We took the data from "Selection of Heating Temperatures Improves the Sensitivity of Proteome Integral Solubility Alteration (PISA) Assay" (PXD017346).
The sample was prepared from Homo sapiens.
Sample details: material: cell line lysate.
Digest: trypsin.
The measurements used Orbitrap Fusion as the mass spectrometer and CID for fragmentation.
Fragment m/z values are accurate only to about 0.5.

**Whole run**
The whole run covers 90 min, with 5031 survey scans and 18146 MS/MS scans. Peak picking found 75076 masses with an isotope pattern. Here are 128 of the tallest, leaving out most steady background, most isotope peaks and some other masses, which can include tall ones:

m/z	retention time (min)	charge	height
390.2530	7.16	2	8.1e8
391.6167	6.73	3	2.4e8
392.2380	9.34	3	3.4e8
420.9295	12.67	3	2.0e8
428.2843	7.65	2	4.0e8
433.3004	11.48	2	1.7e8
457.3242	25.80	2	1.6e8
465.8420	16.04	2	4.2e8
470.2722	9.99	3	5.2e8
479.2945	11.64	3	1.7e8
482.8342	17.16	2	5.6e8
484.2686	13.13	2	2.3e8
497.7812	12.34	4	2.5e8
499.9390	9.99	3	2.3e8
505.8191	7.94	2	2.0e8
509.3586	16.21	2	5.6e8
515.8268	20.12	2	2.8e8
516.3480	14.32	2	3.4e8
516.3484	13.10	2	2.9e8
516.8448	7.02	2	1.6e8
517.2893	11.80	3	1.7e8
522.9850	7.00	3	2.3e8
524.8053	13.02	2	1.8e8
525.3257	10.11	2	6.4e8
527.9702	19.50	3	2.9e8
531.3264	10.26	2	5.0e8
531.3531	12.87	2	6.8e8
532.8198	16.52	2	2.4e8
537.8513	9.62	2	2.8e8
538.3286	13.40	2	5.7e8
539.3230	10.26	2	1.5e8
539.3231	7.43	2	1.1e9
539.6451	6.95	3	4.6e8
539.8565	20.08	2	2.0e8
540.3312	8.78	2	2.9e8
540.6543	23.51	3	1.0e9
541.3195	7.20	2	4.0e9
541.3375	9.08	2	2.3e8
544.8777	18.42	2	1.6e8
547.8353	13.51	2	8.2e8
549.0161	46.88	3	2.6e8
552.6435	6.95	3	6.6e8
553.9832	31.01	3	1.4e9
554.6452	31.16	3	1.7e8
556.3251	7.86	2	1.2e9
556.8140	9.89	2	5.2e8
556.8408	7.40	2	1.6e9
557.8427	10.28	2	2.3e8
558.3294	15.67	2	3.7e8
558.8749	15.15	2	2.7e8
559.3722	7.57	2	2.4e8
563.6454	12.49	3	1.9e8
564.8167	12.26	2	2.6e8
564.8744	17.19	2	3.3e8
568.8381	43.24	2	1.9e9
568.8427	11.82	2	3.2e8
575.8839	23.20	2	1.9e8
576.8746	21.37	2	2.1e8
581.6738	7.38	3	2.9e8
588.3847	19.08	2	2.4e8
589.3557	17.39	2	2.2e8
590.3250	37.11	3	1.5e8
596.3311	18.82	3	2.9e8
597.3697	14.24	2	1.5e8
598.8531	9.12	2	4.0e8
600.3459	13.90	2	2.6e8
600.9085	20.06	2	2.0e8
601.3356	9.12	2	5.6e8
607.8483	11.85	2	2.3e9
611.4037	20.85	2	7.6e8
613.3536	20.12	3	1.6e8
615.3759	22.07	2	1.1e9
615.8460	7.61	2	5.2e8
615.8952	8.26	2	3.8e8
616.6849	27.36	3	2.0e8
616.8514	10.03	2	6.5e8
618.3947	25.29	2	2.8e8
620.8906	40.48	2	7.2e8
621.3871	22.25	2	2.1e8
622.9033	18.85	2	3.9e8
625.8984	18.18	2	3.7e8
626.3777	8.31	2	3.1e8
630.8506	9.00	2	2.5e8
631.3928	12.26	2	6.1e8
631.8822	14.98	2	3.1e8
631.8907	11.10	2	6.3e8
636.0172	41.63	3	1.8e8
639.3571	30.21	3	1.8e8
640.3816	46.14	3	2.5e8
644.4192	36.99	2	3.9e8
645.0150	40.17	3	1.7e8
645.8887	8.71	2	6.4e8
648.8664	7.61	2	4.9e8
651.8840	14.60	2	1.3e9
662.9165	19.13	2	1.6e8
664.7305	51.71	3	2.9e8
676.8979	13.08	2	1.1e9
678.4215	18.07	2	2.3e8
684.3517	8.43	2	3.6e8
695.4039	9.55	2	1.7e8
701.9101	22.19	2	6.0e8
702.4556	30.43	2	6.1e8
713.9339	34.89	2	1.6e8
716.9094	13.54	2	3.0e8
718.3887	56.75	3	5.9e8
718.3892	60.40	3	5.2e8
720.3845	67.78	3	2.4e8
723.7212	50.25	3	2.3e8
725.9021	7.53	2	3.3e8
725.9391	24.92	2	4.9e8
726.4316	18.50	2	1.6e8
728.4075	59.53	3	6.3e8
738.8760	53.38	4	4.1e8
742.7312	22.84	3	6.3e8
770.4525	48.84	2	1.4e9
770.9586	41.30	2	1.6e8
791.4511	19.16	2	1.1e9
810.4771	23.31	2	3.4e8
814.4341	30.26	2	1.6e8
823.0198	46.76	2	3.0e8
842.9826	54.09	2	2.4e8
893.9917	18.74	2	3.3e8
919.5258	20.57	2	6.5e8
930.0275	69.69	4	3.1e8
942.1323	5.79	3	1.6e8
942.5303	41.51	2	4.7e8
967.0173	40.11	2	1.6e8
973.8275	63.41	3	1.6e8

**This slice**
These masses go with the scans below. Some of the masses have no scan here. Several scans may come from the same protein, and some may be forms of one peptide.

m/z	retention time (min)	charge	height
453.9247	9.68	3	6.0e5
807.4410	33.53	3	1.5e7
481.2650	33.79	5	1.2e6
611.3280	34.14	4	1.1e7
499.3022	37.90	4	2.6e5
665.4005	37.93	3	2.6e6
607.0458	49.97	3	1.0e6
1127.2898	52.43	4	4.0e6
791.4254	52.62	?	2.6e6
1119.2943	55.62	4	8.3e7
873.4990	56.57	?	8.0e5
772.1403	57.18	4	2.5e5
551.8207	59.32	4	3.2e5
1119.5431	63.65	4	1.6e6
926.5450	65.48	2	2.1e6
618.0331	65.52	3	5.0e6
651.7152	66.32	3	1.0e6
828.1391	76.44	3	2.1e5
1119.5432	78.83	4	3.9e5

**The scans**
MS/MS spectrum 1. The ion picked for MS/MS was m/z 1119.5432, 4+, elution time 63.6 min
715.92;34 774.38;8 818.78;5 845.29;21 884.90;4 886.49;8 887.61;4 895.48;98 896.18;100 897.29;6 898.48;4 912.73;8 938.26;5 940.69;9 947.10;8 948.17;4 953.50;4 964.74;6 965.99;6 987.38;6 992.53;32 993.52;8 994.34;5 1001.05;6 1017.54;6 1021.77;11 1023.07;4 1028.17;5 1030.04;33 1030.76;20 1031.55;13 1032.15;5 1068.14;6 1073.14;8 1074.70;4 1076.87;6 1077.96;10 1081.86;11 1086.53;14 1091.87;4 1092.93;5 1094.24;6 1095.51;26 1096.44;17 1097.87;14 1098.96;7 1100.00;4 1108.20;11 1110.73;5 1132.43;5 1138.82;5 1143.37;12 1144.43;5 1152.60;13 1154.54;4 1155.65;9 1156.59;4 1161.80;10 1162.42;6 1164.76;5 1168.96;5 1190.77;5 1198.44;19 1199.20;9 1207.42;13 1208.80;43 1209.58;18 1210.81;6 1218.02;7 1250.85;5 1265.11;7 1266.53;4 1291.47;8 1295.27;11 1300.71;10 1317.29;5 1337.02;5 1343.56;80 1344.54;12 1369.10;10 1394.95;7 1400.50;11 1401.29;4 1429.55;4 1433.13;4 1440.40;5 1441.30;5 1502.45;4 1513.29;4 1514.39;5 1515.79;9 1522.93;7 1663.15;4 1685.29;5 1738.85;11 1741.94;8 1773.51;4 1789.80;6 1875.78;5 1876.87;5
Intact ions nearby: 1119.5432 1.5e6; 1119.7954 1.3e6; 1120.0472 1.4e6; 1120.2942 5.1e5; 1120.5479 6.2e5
Matched peaks: 715.92 (y13(2+)), 774.38 (b6), 845.29 (b7), 895.48 (y16(2+)), 992.53 (b8), 993.52 (b8 M+1), 1030.04 (y19(2+)), 1095.51 (b17(2+)), 1143.37 (y21(2+)), 1161.80 (y30(3+)), 1207.42 (y22(2+)), 1208.80 (b19(2+)), 1343.56 (b22(2+)), 1369.10 (y24(2+)), 1400.50 (b36(3+)), 1522.93 (b25(2+)), 1738.85 (b14), 1741.94 (y30(2+)), 1789.80 (y16), 1875.78 (b15), 1876.87 (b15 M+1)
Candidates, best first: {"(+229.16)-SNTGGQAFPQC(+57.02)VFDHWQILPGDPFDNSSRPSQVVAETR as its M+1 isotope": 0.80, "(+229.16)-SNTGGQAFPQC(+57.02)VFDHWQ(+0.98)ILPGDPFDNSSRPSQVVAETR": 0.05}
Source protein: Elongation factor 2 (EEF2, P13639)

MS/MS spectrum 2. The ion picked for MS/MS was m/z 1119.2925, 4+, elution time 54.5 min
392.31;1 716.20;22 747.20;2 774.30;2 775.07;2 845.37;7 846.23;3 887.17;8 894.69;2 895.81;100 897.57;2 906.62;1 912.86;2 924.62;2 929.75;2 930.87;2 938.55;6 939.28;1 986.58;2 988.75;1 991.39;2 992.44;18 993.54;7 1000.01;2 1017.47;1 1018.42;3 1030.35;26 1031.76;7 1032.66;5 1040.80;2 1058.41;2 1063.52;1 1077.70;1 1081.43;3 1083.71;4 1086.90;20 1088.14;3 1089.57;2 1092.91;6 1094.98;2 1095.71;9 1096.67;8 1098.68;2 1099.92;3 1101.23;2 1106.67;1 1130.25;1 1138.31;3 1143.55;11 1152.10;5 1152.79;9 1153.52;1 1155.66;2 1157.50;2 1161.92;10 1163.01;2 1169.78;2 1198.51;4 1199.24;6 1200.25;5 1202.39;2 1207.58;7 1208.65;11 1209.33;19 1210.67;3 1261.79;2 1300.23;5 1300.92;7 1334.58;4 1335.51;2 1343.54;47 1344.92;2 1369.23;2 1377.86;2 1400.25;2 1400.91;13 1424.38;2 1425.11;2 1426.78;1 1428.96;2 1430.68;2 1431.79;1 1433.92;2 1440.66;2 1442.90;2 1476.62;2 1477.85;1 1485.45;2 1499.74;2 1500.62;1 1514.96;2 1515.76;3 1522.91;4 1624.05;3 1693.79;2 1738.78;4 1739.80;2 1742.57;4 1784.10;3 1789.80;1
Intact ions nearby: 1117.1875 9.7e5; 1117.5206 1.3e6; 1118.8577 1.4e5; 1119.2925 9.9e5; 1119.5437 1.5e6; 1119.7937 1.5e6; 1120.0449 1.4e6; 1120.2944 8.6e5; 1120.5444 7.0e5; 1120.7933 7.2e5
Matched peaks: 716.20 (y13(2+)), 845.37 (b7), 846.23 (b7 M+1), 895.81 (y16(2+)), 938.55 (b15(2+)), 992.44 (b8), 993.54 (b8 M+1), 1030.35 (y19(2+)), 1031.76 (b16(2+)), 1086.90 (y20(2+) or y28(3+)), 1095.71 (b17(2+)), 1143.55 (y21(2+)), 1152.10 (b18(2+)), 1161.92 (y30(3+)), 1208.65 (b19(2+)), 1300.23 (y23(2+)), 1343.54 (b22(2+)), 1499.74 (y26(2+)), 1522.91 (b25(2+)), 1738.78 (b14), 1739.80 (b14 M+1)
Candidates, best first: {"(+229.16)-SNTGGQAFPQC(+57.02)VFDHWQILPGDPFDNSSRPSQVVAETR": 0.99}
Source protein: Elongation factor 2 (EEF2, P13639)

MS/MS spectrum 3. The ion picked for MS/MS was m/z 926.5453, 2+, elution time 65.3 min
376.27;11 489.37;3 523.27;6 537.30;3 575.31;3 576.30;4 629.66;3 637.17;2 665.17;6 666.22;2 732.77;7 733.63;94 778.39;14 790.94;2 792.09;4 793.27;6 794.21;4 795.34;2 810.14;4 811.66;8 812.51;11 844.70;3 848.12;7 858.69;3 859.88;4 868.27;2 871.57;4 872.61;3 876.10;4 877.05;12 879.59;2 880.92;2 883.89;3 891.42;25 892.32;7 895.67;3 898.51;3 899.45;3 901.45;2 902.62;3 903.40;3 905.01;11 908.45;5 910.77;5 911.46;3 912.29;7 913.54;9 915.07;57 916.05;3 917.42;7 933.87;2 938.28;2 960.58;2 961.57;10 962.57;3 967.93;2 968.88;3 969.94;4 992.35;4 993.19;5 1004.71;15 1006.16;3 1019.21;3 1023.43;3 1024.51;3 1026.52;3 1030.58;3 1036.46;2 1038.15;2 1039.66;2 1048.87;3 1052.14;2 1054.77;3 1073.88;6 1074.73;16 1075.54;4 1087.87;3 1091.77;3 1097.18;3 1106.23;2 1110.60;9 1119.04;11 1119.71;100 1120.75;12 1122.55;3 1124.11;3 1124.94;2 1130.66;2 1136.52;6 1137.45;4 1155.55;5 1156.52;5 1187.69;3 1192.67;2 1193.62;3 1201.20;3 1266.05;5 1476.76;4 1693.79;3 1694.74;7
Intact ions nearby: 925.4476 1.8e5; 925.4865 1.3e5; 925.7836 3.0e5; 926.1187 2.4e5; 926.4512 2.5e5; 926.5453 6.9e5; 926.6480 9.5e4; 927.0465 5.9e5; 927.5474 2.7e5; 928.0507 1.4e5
Matched peaks: 376.27 (y1), 523.27 (y2), 537.30 (b2), 665.17 (b3), 666.22 (b3 M+1), 733.63 (y4), 778.39 (b4), 891.42 (b5), 892.32 (b5 M+1), 961.57 (y6), 962.57 (y6 M+1), 1004.71 (b6), 1074.73 (y7), 1075.54 (y7 M+1), 1119.71 (b7), 1120.75 (b7 M+1), 1187.69 (y8), 1476.76 (b10)
Candidates, best first: {"(+229.16)-FC(+57.02)QLILDPIFK(+229.16)": 0.99}
Source protein: Elongation factor 2 (EEF2, P13639)

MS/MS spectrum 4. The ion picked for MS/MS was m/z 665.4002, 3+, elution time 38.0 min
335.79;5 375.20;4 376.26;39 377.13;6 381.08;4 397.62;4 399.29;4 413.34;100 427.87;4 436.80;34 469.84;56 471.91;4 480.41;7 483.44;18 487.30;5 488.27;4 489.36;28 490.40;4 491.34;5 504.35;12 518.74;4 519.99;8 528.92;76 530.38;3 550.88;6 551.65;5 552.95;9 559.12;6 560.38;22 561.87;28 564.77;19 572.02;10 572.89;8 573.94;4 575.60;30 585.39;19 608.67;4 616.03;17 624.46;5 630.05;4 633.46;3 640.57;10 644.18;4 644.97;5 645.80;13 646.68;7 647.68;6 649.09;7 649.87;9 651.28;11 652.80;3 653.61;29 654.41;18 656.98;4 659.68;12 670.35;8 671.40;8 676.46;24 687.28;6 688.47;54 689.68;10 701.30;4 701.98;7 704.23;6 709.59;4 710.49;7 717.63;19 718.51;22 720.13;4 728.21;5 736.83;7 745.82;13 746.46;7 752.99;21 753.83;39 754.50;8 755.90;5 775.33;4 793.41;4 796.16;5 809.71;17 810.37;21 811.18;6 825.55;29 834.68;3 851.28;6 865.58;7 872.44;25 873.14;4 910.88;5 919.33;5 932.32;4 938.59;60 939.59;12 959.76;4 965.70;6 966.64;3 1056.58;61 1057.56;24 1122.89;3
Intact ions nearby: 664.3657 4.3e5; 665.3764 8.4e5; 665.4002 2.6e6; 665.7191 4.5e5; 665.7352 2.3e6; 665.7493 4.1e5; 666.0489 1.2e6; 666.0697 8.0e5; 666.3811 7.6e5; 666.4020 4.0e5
Matched peaks: 376.26 (y1), 377.13 (y1 M+1), 413.34 (b5(2+)), 469.84 (b6(2+)), 480.41 (y7(2+)), 487.30 (y2-NH3), 504.35 (y2), 528.92 (y8(2+)), 552.95 (b8-H2O(2+)), 561.87 (b8(2+)), 575.60 (y3), 585.39 (y9(2+)), 676.46 (y4), 688.47 (b4), 745.82 (b12(2+)), 810.37 (b13(2+)), 825.55 (b5), 872.44 (y6), 938.59 (b6), 939.59 (b6 M+1), 1056.58 (y8), 1057.56 (y8 M+1)
Candidates, best first: {"(+229.16)-MITIHLPSPVTAQK(+229.16)": 0.99}
Source protein: Elongation factor 2 (EEF2, P13639)

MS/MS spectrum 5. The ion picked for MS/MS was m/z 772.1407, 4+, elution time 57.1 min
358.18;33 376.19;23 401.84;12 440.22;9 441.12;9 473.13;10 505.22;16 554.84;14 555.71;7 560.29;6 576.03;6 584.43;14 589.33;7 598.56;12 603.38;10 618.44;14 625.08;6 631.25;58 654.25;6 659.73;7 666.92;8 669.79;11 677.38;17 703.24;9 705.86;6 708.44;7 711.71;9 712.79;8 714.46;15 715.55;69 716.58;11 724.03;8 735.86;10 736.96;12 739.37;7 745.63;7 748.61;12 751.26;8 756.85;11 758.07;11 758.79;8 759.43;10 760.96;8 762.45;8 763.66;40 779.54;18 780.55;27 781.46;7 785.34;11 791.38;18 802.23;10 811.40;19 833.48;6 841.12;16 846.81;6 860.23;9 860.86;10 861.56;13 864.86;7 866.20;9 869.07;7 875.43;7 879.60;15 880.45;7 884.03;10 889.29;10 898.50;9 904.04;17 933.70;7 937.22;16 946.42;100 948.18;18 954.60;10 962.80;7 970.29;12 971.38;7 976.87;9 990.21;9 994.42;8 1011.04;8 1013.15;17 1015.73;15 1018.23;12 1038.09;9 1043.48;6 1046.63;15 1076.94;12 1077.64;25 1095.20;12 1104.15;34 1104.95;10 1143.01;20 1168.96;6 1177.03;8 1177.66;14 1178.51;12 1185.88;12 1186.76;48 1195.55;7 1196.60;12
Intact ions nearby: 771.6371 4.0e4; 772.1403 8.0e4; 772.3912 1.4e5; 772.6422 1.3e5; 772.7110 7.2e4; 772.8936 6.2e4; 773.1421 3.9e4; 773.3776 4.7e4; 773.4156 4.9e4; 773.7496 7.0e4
Matched peaks: 358.18 (y4(2+) or y1-H2O), 376.19 (y1), 401.84 (y5(2+)), 618.44 (y3), 715.55 (y4), 716.58 (y4 M+1), 762.45 (b5-H2O), 780.55 (b5), 781.46 (b5 M+1), 841.12 (y12(2+)), 861.56 (b6-H2O), 879.60 (b6), 880.45 (b6 M+1), 933.70 (y6), 946.42 (y14(2+)), 1018.23 (y16(2+)), 1046.63 (y17(2+)), 1104.15 (y18(2+)), 1195.55 (b10)
Candidates, best first: {"(+229.16)-WGPPLVDGGSPISC(+57.02)YSVEMSPIEK(+229.16) + a sodium ion in place of a proton (+21.982 Da) (site open)": 0.90}
Source protein: Fibronectin type-III domain-containing protein 3A (FNDC3A, Q9Y2H6)

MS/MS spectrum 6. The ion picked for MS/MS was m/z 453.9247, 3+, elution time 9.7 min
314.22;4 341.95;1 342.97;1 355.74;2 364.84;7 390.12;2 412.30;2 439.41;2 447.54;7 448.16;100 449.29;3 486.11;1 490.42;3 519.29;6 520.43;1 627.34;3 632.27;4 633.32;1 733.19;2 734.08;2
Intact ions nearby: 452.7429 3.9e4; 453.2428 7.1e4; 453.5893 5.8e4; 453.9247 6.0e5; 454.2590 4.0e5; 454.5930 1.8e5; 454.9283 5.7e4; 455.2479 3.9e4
Matched peaks: 314.22 (b3(2+)), 355.74 (b4-H2O(2+)), 364.84 (b4(2+)), 448.16 (precursor-H2O(3+)), 490.42 (b2), 519.29 (y4), 520.43 (y4 M+1), 627.34 (b3), 632.27 (y5), 633.32 (y5 M+1)
Candidates, best first: {"(+229.16)-FIHTLESQR": 0.99}
Source protein: Plexin-B1 (PLXNB1, O43157)

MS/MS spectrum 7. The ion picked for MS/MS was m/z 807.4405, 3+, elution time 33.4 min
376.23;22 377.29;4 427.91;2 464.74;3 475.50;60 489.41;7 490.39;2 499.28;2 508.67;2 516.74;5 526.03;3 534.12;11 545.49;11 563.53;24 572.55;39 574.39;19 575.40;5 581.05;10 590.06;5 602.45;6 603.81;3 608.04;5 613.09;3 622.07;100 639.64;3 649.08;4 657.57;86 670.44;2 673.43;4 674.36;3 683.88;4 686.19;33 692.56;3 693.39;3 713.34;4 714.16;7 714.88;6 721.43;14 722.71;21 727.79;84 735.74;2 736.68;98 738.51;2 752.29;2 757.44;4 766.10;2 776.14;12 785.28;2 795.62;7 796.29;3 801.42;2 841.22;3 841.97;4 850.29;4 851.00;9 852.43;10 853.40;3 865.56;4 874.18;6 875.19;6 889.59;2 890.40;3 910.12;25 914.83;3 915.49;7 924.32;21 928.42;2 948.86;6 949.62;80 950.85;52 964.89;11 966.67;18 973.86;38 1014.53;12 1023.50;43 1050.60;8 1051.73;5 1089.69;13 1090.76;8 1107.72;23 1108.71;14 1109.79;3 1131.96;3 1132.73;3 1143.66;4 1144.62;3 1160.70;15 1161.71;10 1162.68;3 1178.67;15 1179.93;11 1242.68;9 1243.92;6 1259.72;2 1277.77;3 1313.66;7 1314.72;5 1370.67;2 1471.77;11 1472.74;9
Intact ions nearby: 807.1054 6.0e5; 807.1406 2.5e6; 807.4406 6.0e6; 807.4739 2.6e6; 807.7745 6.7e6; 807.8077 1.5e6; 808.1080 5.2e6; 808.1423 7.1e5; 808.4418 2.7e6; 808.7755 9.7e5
Matched peaks: 376.23 (y1), 377.29 (y1 M+1), 464.74 (b6(2+)), 475.50 (y2 or y6(2+)), 572.55 (b8(2+)), 574.39 (y3), 575.40 (y3 M+1), 581.05 (y9-H2O(2+)), 622.07 (b9(2+)), 657.57 (b10(2+)), 670.44 (b4), 686.19 (b11(2+)), 721.43 (y4), 736.68 (b12(2+)), 776.14 (b13-H2O(2+)), 852.43 (y5), 853.40 (y5 M+1), 924.32 (b15(2+)), 928.42 (b6), 949.62 (y6 or y15(2+)), 973.86 (b16(2+)), 1023.50 (b17(2+)), 1050.60 (y7), 1051.73 (y7 M+1), 1089.69 (y8-H2O), 1090.76 (y8-H2O M+1), 1107.72 (y8), 1108.71 (y8 M+1), 1143.66 (b8), 1144.62 (b8 M+1), 1160.70 (y9-H2O), 1161.71 (y9-H2O M+1), 1178.67 (y9), 1242.68 (b9), 1259.72 (y10-H2O), 1277.77 (y10), 1313.66 (b10), 1314.72 (b10 M+1), 1370.67 (b11), 1471.77 (b12), 1472.74 (b12 M+1)
Candidates, best first: {"(+229.16)-GHVFEESQVAGTPMFVVK(+229.16)": 0.99}
Source protein: Elongation factor 2 (EEF2, P13639)

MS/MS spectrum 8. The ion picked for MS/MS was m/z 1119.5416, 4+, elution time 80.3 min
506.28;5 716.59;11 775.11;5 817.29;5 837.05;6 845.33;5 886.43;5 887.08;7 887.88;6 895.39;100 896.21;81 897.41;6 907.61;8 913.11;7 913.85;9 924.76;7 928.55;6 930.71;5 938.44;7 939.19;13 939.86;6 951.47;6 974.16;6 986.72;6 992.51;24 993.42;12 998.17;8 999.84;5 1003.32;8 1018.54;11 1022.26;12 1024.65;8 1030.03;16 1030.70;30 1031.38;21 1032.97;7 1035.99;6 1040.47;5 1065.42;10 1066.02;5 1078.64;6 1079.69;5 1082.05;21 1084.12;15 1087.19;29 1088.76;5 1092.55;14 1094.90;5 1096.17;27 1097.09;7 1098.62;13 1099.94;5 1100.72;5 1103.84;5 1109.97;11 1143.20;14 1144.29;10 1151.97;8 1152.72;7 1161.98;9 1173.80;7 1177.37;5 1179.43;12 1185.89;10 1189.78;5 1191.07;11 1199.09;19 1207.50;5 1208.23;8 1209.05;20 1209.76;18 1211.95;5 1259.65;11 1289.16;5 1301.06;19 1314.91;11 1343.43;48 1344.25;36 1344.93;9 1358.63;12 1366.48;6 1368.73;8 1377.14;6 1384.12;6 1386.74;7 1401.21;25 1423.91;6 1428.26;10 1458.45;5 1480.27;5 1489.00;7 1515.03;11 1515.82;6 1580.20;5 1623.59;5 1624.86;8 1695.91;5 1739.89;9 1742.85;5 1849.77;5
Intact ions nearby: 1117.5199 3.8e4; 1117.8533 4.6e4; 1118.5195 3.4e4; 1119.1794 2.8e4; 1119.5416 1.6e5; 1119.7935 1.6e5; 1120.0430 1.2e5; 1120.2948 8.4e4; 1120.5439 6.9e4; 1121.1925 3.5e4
Matched peaks: 845.33 (b7), 895.39 (y16(2+)), 938.44 (b15(2+)), 986.72 (y9), 992.51 (b8), 993.42 (b8 M+1), 1030.03 (y19(2+)), 1031.38 (b16(2+)), 1096.17 (b17(2+)), 1143.20 (y21(2+)), 1161.98 (y30(3+)), 1209.05 (b19(2+)), 1301.06 (y23(2+) or b33(3+)), 1343.43 (b22(2+)), 1580.20 (b26(2+))
Candidates, best first: {"(+229.16)-SNTGGQAFPQC(+57.02)VFDHWQ(+0.98)ILPGDPFDNSSRPSQVVAETR": 0.30, "(+229.16)-SN(+0.98)TGGQAFPQC(+57.02)VFDHWQILPGDPFDNSSRPSQVVAETR": 0.15, "(+229.16)-SNTGGQAFPQC(+57.02)VFDHWQILPGDPFDN(+0.98)SSRPSQVVAETR": 0.15, "(+229.16)-SNTGGQAFPQ(+0.98)C(+57.02)VFDHWQILPGDPFDNSSRPSQVVAETR": 0.05}
Source protein: Elongation factor 2 (EEF2, P13639), if the peptide is right

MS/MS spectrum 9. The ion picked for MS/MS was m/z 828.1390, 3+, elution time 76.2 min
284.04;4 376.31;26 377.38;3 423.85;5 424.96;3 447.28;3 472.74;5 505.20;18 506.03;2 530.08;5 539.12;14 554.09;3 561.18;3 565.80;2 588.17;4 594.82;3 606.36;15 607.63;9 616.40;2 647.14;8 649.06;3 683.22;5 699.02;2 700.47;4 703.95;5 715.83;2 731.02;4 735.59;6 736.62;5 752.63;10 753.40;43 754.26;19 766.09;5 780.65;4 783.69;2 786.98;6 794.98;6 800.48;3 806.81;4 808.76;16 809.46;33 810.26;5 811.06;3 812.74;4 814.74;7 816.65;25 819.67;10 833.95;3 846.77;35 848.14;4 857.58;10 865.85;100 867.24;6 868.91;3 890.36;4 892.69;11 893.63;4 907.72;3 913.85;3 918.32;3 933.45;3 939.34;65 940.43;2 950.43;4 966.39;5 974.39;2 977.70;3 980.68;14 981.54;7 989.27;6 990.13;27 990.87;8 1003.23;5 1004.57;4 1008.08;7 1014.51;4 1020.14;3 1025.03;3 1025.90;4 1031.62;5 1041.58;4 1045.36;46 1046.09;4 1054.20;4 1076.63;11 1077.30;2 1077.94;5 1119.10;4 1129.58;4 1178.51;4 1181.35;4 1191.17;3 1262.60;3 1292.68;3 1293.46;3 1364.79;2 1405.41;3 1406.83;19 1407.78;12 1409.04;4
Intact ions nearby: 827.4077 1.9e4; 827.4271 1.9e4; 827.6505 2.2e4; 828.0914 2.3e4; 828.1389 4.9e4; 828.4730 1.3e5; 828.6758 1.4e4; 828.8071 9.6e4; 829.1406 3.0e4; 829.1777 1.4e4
Matched peaks: 376.31 (y1), 505.20 (y2), 506.03 (y2 M+1), 539.12 (y7(2+)), 606.36 (y3), 752.63 (b12(2+)), 753.40 (y4), 754.26 (y4 M+1), 808.76 (b13(2+)), 865.85 (b14(2+)), 892.69 (y13(2+)), 939.34 (b15(2+)), 980.68 (b16-H2O(2+)), 1014.51 (b8), 1045.36 (b17-H2O(2+)), 1076.63 (y7), 1129.58 (b9), 1292.68 (b10), 1406.83 (b11), 1407.78 (b11 M+1)
Candidates, best first: {"(+229.16)-GLLSVFPADYNPLLFTEK(+229.16)": 0.99}
Source protein: DNA repair and recombination protein RAD54B (RAD54B, Q9Y620)

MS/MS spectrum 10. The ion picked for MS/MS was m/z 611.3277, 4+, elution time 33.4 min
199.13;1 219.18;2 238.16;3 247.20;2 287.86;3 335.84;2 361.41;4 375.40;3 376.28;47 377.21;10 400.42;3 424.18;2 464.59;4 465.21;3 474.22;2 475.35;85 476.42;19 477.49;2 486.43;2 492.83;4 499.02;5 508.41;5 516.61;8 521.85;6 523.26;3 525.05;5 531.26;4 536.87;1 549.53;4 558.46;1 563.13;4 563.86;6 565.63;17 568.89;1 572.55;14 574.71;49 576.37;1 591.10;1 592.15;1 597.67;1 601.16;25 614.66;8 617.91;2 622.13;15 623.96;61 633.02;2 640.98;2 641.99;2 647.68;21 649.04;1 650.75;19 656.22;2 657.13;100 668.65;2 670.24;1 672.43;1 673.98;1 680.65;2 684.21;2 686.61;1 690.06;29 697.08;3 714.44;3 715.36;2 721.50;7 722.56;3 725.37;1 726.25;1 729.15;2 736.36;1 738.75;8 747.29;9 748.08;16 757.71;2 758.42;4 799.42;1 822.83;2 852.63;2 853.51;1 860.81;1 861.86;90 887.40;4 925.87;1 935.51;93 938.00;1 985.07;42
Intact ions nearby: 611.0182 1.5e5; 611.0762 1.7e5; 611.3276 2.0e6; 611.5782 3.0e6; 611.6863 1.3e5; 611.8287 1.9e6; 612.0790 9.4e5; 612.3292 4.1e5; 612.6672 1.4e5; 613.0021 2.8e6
Matched peaks: none made
Candidates, best first: no confident match

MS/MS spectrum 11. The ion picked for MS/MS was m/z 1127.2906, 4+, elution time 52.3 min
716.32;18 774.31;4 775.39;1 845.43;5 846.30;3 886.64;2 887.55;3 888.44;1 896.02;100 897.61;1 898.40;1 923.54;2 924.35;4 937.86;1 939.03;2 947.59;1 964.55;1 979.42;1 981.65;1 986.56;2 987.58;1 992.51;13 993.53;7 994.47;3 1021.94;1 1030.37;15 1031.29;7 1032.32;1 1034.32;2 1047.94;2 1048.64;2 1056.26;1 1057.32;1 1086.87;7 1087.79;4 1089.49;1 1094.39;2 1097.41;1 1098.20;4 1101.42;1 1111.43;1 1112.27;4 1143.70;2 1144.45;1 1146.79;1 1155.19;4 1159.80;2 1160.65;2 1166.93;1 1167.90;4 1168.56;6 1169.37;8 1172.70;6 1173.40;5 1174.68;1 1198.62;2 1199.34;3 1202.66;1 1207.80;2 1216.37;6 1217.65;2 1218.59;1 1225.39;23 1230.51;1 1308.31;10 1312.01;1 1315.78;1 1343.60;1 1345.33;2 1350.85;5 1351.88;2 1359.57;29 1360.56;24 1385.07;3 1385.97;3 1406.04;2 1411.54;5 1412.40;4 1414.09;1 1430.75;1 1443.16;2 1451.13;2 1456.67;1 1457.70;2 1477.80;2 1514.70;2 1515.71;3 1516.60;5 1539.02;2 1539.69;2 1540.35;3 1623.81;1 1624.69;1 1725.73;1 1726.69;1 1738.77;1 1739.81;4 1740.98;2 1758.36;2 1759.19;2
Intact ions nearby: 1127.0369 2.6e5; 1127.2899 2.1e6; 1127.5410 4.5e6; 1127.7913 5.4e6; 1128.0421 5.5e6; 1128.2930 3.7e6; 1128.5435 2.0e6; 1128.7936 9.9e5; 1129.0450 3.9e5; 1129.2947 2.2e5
Matched peaks: 716.32 (y13(2+)), 774.31 (b6), 775.39 (b6 M+1), 845.43 (b7), 846.30 (b7 M+1), 986.56 (y9), 987.58 (y9 M+1), 992.51 (b8), 993.53 (b8 M+1), 1030.37 (y19(2+)), 1515.71 (y26(2+))
Candidates, best first: {"(+229.16)-SNTGGQAFPQC(+57.02)VFDHW(+31.99)QILPGDPFDNSSRPSQVVAETR": 0.35}
Source protein: Elongation factor 2 (EEF2, P13639), if the peptide is right

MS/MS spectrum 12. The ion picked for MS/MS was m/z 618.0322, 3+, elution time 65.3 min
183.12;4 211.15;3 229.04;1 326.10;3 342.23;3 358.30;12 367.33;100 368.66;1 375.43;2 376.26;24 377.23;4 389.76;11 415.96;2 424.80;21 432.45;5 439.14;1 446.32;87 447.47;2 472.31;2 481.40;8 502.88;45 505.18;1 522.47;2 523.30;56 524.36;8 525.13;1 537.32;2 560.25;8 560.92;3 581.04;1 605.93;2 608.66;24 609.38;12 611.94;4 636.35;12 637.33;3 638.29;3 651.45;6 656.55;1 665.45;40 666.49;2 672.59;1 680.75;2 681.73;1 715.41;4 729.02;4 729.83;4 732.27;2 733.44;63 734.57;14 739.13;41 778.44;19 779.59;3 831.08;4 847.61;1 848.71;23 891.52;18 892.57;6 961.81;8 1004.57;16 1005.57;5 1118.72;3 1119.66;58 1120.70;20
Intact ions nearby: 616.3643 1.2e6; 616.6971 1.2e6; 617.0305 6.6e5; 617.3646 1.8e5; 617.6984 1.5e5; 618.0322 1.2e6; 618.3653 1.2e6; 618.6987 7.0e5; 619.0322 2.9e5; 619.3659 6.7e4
The same neutral mass as scan 3, in a different charge state and at about the same time. The peaks in common include that scan's b4, b5, b6, b7, y1, y2, y4 and y6.
Matched peaks: 358.30 (y1-H2O), 367.33 (y4(2+)), 376.26 (y1), 389.76 (b4(2+)), 415.96 (y5-H2O(2+)), 424.80 (y5(2+)), 446.32 (b5(2+)), 481.40 (y6(2+)), 502.88 (b6(2+)), 523.30 (y2), 524.36 (y2 M+1), 537.32 (b2), 560.25 (b7(2+)), 608.66 (b8(2+)), 636.35 (y3), 665.45 (b3 or b9(2+)), 715.41 (y4-H2O), 733.44 (y4), 734.57 (y4 M+1), 739.13 (b10(2+)), 778.44 (b4), 779.59 (b4 M+1), 848.71 (y5), 891.52 (b5), 892.57 (b5 M+1), 961.81 (y6), 1004.57 (b6), 1005.57 (b6 M+1), 1119.66 (b7), 1120.70 (b7 M+1)
Candidates, best first: {"(+229.16)-FC(+57.02)QLILDPIFK(+229.16)": 0.99}
Source protein: Elongation factor 2 (EEF2, P13639)

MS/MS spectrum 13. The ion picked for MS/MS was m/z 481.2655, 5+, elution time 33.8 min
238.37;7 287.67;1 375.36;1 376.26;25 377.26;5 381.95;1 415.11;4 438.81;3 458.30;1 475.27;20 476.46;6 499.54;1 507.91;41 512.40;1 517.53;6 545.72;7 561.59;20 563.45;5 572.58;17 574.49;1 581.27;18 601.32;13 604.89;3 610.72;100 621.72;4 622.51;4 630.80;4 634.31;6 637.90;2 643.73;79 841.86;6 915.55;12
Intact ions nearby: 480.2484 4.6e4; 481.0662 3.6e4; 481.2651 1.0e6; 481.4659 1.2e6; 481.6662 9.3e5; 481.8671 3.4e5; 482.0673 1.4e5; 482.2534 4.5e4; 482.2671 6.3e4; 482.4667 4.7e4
Matched peaks: 238.37 (y2(2+)), 376.26 (y1), 377.26 (y1 M+1), 475.27 (y2), 476.46 (y2 M+1), 572.58 (b8(2+) or y9-NH3(2+)), 574.49 (y3), 581.27 (y9(2+))
Candidates, best first: {"(+229.16)-GHVFEESQVAGT(-18.01)PMFVVK(+229.16)": 0.65, "(+229.16)-GHVFEES(-18.01)QVAGTPMFVVK(+229.16)": 0.10}
Source protein: Elongation factor 2 (EEF2, P13639), if the peptide is right

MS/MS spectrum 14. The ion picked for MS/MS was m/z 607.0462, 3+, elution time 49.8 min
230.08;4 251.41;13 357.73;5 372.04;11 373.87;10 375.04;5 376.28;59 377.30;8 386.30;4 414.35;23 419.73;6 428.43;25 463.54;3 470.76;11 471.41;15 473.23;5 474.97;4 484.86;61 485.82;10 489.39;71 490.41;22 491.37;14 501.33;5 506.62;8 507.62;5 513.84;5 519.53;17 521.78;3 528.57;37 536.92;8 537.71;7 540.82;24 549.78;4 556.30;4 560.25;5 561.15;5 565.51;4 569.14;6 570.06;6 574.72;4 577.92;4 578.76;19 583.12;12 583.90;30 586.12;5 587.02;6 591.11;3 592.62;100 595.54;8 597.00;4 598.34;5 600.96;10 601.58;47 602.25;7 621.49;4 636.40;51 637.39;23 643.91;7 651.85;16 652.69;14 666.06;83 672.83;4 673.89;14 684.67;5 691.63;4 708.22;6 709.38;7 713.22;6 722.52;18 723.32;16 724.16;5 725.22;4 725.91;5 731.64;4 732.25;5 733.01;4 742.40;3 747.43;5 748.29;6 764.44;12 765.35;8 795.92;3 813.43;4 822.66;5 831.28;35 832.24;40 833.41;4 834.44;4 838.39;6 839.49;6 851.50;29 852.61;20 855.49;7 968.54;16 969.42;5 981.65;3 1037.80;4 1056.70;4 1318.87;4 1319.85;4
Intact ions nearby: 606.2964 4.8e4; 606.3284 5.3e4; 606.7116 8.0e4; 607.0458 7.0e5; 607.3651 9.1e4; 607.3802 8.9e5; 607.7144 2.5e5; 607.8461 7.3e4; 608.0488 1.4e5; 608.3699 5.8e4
Matched peaks: 251.41 (b2(2+)), 372.04 (b4(2+)), 376.28 (y1), 377.30 (y1 M+1), 386.30 (b1), 428.43 (b5(2+)), 471.41 (y2-H2O), 484.86 (b6(2+)), 489.39 (y2), 490.41 (y2 M+1), 501.33 (b2), 519.53 (b7-H2O(2+)), 528.57 (b7(2+)), 592.62 (b8(2+)), 600.96 (precursor-H2O(3+)), 636.40 (y3), 637.39 (y3 M+1), 666.06 (b9(2+)), 722.52 (b10(2+)), 742.40 (b4), 747.43 (y4-NH3), 764.44 (y4), 765.35 (y4 M+1), 851.50 (y5), 852.61 (y5 M+1), 855.49 (b5), 968.54 (b6), 969.42 (b6 M+1), 1318.87 (y9), 1319.85 (y9 M+1)
Candidates, best first: {"(+229.16)-RDLQLLSQFLK(+229.16)": 0.99}
Source protein: Adhesion G-protein coupled receptor G1 (ADGRG1, Q9Y653)

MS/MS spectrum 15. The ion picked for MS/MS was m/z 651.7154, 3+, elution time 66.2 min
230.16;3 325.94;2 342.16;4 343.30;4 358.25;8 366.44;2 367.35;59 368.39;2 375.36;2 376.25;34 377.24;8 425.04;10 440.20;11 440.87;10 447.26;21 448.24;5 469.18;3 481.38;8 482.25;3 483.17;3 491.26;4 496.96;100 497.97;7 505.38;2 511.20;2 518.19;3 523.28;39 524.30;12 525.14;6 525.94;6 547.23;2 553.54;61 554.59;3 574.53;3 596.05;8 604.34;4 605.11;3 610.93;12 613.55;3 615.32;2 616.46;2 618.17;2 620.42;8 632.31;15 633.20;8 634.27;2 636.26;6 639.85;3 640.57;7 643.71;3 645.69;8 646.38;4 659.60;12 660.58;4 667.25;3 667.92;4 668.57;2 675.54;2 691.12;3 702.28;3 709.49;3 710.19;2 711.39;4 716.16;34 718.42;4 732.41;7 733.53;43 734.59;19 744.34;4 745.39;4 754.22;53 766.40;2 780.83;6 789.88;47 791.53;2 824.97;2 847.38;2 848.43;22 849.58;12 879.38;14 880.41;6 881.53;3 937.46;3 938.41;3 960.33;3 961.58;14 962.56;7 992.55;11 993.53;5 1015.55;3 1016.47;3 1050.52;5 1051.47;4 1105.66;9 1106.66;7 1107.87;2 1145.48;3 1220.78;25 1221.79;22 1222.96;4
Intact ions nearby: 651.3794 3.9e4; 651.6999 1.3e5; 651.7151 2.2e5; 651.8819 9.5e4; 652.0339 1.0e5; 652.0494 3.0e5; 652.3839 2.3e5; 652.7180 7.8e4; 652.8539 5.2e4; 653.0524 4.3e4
Compared with scan 3, this peptide measures about 101.05 Da heavier. Recurring here: scan 3's y1, y2, y4 and y6. Moved by the same mass: that scan's b3 to 766.40 (b4 here), b4 to 879.38 (b5 here), b5 to 992.55 (b6 here), b6 to 1105.66 (b7 here), b7 to 1220.78 (b8 here).
Matched peaks: 358.25 (y1-H2O), 367.35 (y4(2+)), 376.25 (y1), 377.24 (y1 M+1), 425.04 (y5(2+)), 496.96 (b6(2+)), 523.28 (y2), 524.30 (y2 M+1), 553.54 (b7(2+)), 610.93 (b8(2+)), 620.42 (b3-H2O), 659.60 (b9(2+)), 716.16 (b10(2+)), 733.53 (y4), 734.59 (y4 M+1), 766.40 (b4), 789.88 (b11(2+)), 848.43 (y5), 849.58 (y5 M+1), 879.38 (b5), 880.41 (b5 M+1), 961.58 (y6), 962.56 (y6 M+1), 992.55 (b6), 993.53 (b6 M+1), 1105.66 (b7), 1106.66 (b7 M+1), 1220.78 (b8), 1221.79 (b8 M+1)
Candidates, best first: {"(+229.16)-TFC(+57.02)QLILDPIFK(+229.16)": 0.99}
Source protein: Elongation factor 2 (EEF2, P13639)

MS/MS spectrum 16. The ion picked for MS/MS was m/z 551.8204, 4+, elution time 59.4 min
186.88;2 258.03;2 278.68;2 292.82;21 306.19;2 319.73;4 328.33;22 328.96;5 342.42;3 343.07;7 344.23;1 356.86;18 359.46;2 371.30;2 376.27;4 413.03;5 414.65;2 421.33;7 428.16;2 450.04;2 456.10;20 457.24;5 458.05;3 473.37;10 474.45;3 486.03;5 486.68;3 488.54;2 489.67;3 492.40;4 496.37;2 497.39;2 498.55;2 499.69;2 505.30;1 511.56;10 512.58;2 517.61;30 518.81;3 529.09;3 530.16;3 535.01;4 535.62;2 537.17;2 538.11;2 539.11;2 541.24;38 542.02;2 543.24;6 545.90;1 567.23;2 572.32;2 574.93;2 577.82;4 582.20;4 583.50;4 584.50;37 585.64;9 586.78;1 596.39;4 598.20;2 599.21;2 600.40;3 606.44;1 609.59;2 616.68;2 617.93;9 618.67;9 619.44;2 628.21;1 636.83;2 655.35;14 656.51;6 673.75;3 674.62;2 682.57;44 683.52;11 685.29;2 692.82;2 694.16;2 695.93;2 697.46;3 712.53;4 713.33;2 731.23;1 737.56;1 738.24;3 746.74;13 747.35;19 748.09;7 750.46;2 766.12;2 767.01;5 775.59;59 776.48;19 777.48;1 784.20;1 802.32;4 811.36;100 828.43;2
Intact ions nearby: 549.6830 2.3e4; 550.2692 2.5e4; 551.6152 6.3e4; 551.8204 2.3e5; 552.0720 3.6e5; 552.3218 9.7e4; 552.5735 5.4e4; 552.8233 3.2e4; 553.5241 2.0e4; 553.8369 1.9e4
Matched peaks: 292.82 (b3(2+)), 328.33 (b4(2+)), 343.07 (b1), 356.86 (b5(2+)), 456.10 (b2), 457.24 (b2 M+1), 517.61 (y13(3+)), 538.11 (y4), 541.24 (y14(3+)), 584.50 (b3), 585.64 (b3 M+1), 617.93 (y10(2+)), 655.35 (b4), 656.51 (b4 M+1), 682.57 (y11(2+)), 747.35 (y12(2+)), 775.59 (y13(2+)), 811.36 (y14(2+))
Candidates, best first: {"(+229.16)-LLQAGEENQVLELLIHR": 0.98}
Source protein: Mediator of RNA polymerase II transcription subunit 4 (MED4, Q9NPJ6)

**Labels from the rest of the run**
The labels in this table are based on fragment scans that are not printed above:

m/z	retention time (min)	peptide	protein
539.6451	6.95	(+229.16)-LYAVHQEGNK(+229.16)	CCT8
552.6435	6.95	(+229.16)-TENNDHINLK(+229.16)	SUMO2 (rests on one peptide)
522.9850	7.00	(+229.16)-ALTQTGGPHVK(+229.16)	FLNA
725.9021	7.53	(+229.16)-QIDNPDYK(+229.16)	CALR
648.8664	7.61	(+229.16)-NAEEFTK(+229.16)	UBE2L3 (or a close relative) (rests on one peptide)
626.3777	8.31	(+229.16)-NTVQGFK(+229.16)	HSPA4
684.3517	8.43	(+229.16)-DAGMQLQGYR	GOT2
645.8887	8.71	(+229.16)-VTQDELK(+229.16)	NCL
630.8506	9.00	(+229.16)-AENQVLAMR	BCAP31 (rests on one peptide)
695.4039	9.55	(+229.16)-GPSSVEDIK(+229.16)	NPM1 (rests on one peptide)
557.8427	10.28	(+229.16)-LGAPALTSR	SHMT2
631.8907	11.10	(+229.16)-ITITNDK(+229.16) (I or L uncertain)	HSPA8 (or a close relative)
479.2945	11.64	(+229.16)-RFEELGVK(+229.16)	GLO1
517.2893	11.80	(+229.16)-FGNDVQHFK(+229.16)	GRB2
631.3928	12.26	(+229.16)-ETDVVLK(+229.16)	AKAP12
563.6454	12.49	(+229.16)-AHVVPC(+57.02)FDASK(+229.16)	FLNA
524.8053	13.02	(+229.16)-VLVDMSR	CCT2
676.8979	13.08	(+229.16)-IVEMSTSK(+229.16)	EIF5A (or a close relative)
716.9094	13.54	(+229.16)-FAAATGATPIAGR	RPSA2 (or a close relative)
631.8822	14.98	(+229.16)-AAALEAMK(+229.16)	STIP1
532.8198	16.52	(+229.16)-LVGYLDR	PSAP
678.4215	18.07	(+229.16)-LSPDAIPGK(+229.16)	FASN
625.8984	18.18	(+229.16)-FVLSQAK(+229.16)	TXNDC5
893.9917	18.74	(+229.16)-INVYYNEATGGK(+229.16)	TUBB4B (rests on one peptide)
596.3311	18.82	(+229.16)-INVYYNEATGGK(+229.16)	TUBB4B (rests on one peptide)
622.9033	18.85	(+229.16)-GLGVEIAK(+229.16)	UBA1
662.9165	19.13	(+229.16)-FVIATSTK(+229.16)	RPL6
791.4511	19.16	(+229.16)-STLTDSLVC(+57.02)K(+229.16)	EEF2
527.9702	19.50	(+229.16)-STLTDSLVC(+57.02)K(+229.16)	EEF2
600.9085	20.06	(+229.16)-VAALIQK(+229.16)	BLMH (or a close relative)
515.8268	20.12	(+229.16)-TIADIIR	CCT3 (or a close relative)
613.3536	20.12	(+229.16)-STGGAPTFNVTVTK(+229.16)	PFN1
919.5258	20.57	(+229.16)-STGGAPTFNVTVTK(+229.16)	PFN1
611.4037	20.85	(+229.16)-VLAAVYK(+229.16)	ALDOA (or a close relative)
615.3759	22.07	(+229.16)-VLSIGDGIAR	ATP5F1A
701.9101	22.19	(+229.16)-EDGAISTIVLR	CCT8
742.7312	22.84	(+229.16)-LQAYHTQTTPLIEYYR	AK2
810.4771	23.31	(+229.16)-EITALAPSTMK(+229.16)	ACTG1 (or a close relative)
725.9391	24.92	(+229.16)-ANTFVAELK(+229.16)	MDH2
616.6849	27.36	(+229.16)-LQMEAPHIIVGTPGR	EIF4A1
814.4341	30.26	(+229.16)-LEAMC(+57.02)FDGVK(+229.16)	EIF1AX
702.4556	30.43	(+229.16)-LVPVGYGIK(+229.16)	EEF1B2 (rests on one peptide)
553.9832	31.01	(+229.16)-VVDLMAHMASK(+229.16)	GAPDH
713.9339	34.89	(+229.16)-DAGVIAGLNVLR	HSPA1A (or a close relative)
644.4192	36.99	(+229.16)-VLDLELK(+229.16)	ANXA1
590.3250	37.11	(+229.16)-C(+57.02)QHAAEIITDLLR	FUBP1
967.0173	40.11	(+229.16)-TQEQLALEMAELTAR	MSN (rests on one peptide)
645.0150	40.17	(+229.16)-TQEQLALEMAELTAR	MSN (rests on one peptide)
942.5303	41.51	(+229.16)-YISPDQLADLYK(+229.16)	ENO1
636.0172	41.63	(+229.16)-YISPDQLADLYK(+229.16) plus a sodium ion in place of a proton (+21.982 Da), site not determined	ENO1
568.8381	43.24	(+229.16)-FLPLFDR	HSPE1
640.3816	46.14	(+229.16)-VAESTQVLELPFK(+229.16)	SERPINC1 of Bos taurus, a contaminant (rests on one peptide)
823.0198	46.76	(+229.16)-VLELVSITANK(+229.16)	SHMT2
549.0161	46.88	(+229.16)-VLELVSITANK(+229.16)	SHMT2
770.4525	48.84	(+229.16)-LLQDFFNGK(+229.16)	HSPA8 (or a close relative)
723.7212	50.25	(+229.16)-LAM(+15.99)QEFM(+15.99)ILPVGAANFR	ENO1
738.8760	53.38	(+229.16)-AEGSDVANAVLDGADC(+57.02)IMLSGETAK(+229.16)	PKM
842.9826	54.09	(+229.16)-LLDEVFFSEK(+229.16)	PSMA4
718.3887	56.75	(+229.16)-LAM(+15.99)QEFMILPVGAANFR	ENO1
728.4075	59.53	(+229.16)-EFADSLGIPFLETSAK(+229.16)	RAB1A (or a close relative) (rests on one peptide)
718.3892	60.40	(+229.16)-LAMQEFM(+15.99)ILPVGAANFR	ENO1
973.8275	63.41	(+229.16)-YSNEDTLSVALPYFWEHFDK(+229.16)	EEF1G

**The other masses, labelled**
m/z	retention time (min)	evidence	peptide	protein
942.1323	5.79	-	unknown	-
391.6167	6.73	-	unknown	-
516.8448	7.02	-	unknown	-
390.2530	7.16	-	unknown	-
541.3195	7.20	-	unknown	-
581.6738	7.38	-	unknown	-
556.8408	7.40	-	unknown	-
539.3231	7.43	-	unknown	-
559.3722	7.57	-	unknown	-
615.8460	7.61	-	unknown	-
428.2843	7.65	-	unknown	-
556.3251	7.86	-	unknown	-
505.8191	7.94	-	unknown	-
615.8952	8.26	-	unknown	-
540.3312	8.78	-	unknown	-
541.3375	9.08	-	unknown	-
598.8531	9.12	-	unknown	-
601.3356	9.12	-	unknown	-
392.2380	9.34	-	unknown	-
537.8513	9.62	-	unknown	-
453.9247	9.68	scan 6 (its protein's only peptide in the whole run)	(+229.16)-FIHTLESQR	PLXNB1 (rests on one peptide)
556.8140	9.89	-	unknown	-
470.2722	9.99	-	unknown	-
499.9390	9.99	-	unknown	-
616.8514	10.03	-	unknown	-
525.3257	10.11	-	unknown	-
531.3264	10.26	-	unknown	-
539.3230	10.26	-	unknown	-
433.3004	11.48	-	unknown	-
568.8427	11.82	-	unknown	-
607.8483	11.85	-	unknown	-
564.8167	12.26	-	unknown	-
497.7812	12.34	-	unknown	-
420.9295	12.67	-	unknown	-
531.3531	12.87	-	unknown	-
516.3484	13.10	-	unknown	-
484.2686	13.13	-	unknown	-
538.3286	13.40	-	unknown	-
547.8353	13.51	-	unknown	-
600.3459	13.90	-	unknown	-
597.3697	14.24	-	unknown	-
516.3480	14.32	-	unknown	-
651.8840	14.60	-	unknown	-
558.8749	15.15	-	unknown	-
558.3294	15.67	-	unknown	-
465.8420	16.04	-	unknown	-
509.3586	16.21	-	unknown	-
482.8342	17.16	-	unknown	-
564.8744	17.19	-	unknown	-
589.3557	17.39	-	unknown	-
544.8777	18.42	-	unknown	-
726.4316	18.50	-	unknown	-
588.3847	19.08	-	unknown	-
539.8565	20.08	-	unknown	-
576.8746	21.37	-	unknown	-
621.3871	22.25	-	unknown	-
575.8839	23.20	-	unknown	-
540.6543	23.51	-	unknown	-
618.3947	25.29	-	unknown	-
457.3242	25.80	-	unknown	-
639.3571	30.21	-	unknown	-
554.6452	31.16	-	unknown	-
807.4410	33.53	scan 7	(+229.16)-GHVFEESQVAGTPMFVVK(+229.16)	EEF2
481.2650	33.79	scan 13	(+229.16)-GHVFEESQVAGT(-18.01)PMFVVK(+229.16) (uncertain)	EEF2, if the peptide is right
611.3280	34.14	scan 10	unknown	-
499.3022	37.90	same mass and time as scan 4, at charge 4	(+229.16)-MITIHLPSPVTAQK(+229.16)	EEF2
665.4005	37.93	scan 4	(+229.16)-MITIHLPSPVTAQK(+229.16)	EEF2
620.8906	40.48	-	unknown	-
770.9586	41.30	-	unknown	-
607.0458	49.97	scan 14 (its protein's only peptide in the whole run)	(+229.16)-RDLQLLSQFLK(+229.16)	ADGRG1 (rests on one peptide)
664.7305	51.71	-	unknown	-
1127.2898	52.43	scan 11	(+229.16)-SNTGGQAFPQC(+57.02)VFDHW(+31.99)QILPGDPFDNSSRPSQVVAETR (only a guess)	EEF2, if the peptide is right
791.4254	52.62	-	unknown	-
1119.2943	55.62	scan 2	(+229.16)-SNTGGQAFPQC(+57.02)VFDHWQILPGDPFDNSSRPSQVVAETR	EEF2
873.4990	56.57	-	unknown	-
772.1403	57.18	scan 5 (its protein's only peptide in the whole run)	(+229.16)-WGPPLVDGGSPISC(+57.02)YSVEMSPIEK(+229.16) with a sodium ion in place of a proton (+21.982 Da) (unlocalised)	FNDC3A (rests on one peptide)
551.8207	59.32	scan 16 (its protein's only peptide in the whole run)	(+229.16)-LLQAGEENQVLELLIHR	MED4 (rests on one peptide)
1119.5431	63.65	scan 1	(+229.16)-SNTGGQAFPQC(+57.02)VFDHWQILPGDPFDNSSRPSQVVAETR as its M+1 isotope (modification uncertain)	EEF2
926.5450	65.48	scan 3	(+229.16)-FC(+57.02)QLILDPIFK(+229.16)	EEF2
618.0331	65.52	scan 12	(+229.16)-FC(+57.02)QLILDPIFK(+229.16)	EEF2
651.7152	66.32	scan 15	(+229.16)-TFC(+57.02)QLILDPIFK(+229.16)	EEF2
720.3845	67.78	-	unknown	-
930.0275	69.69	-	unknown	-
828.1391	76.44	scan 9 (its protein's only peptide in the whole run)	(+229.16)-GLLSVFPADYNPLLFTEK(+229.16)	RAD54B (rests on one peptide)
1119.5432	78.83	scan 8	(+229.16)-SNTGGQAFPQC(+57.02)VFDHWQ(+0.98)ILPGDPFDNSSRPSQVVAETR (only a guess)	EEF2, if the peptide is right

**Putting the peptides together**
- Scans 1, 2, 3, 4, 7, 12 and 15: 5 peptides of Elongation factor 2 (EEF2, P13639). These scans cover residues 288-299, 353-366, 768-785 and 802-839 of its 858 residues. Scans 8, 11 and 13 may belong here too.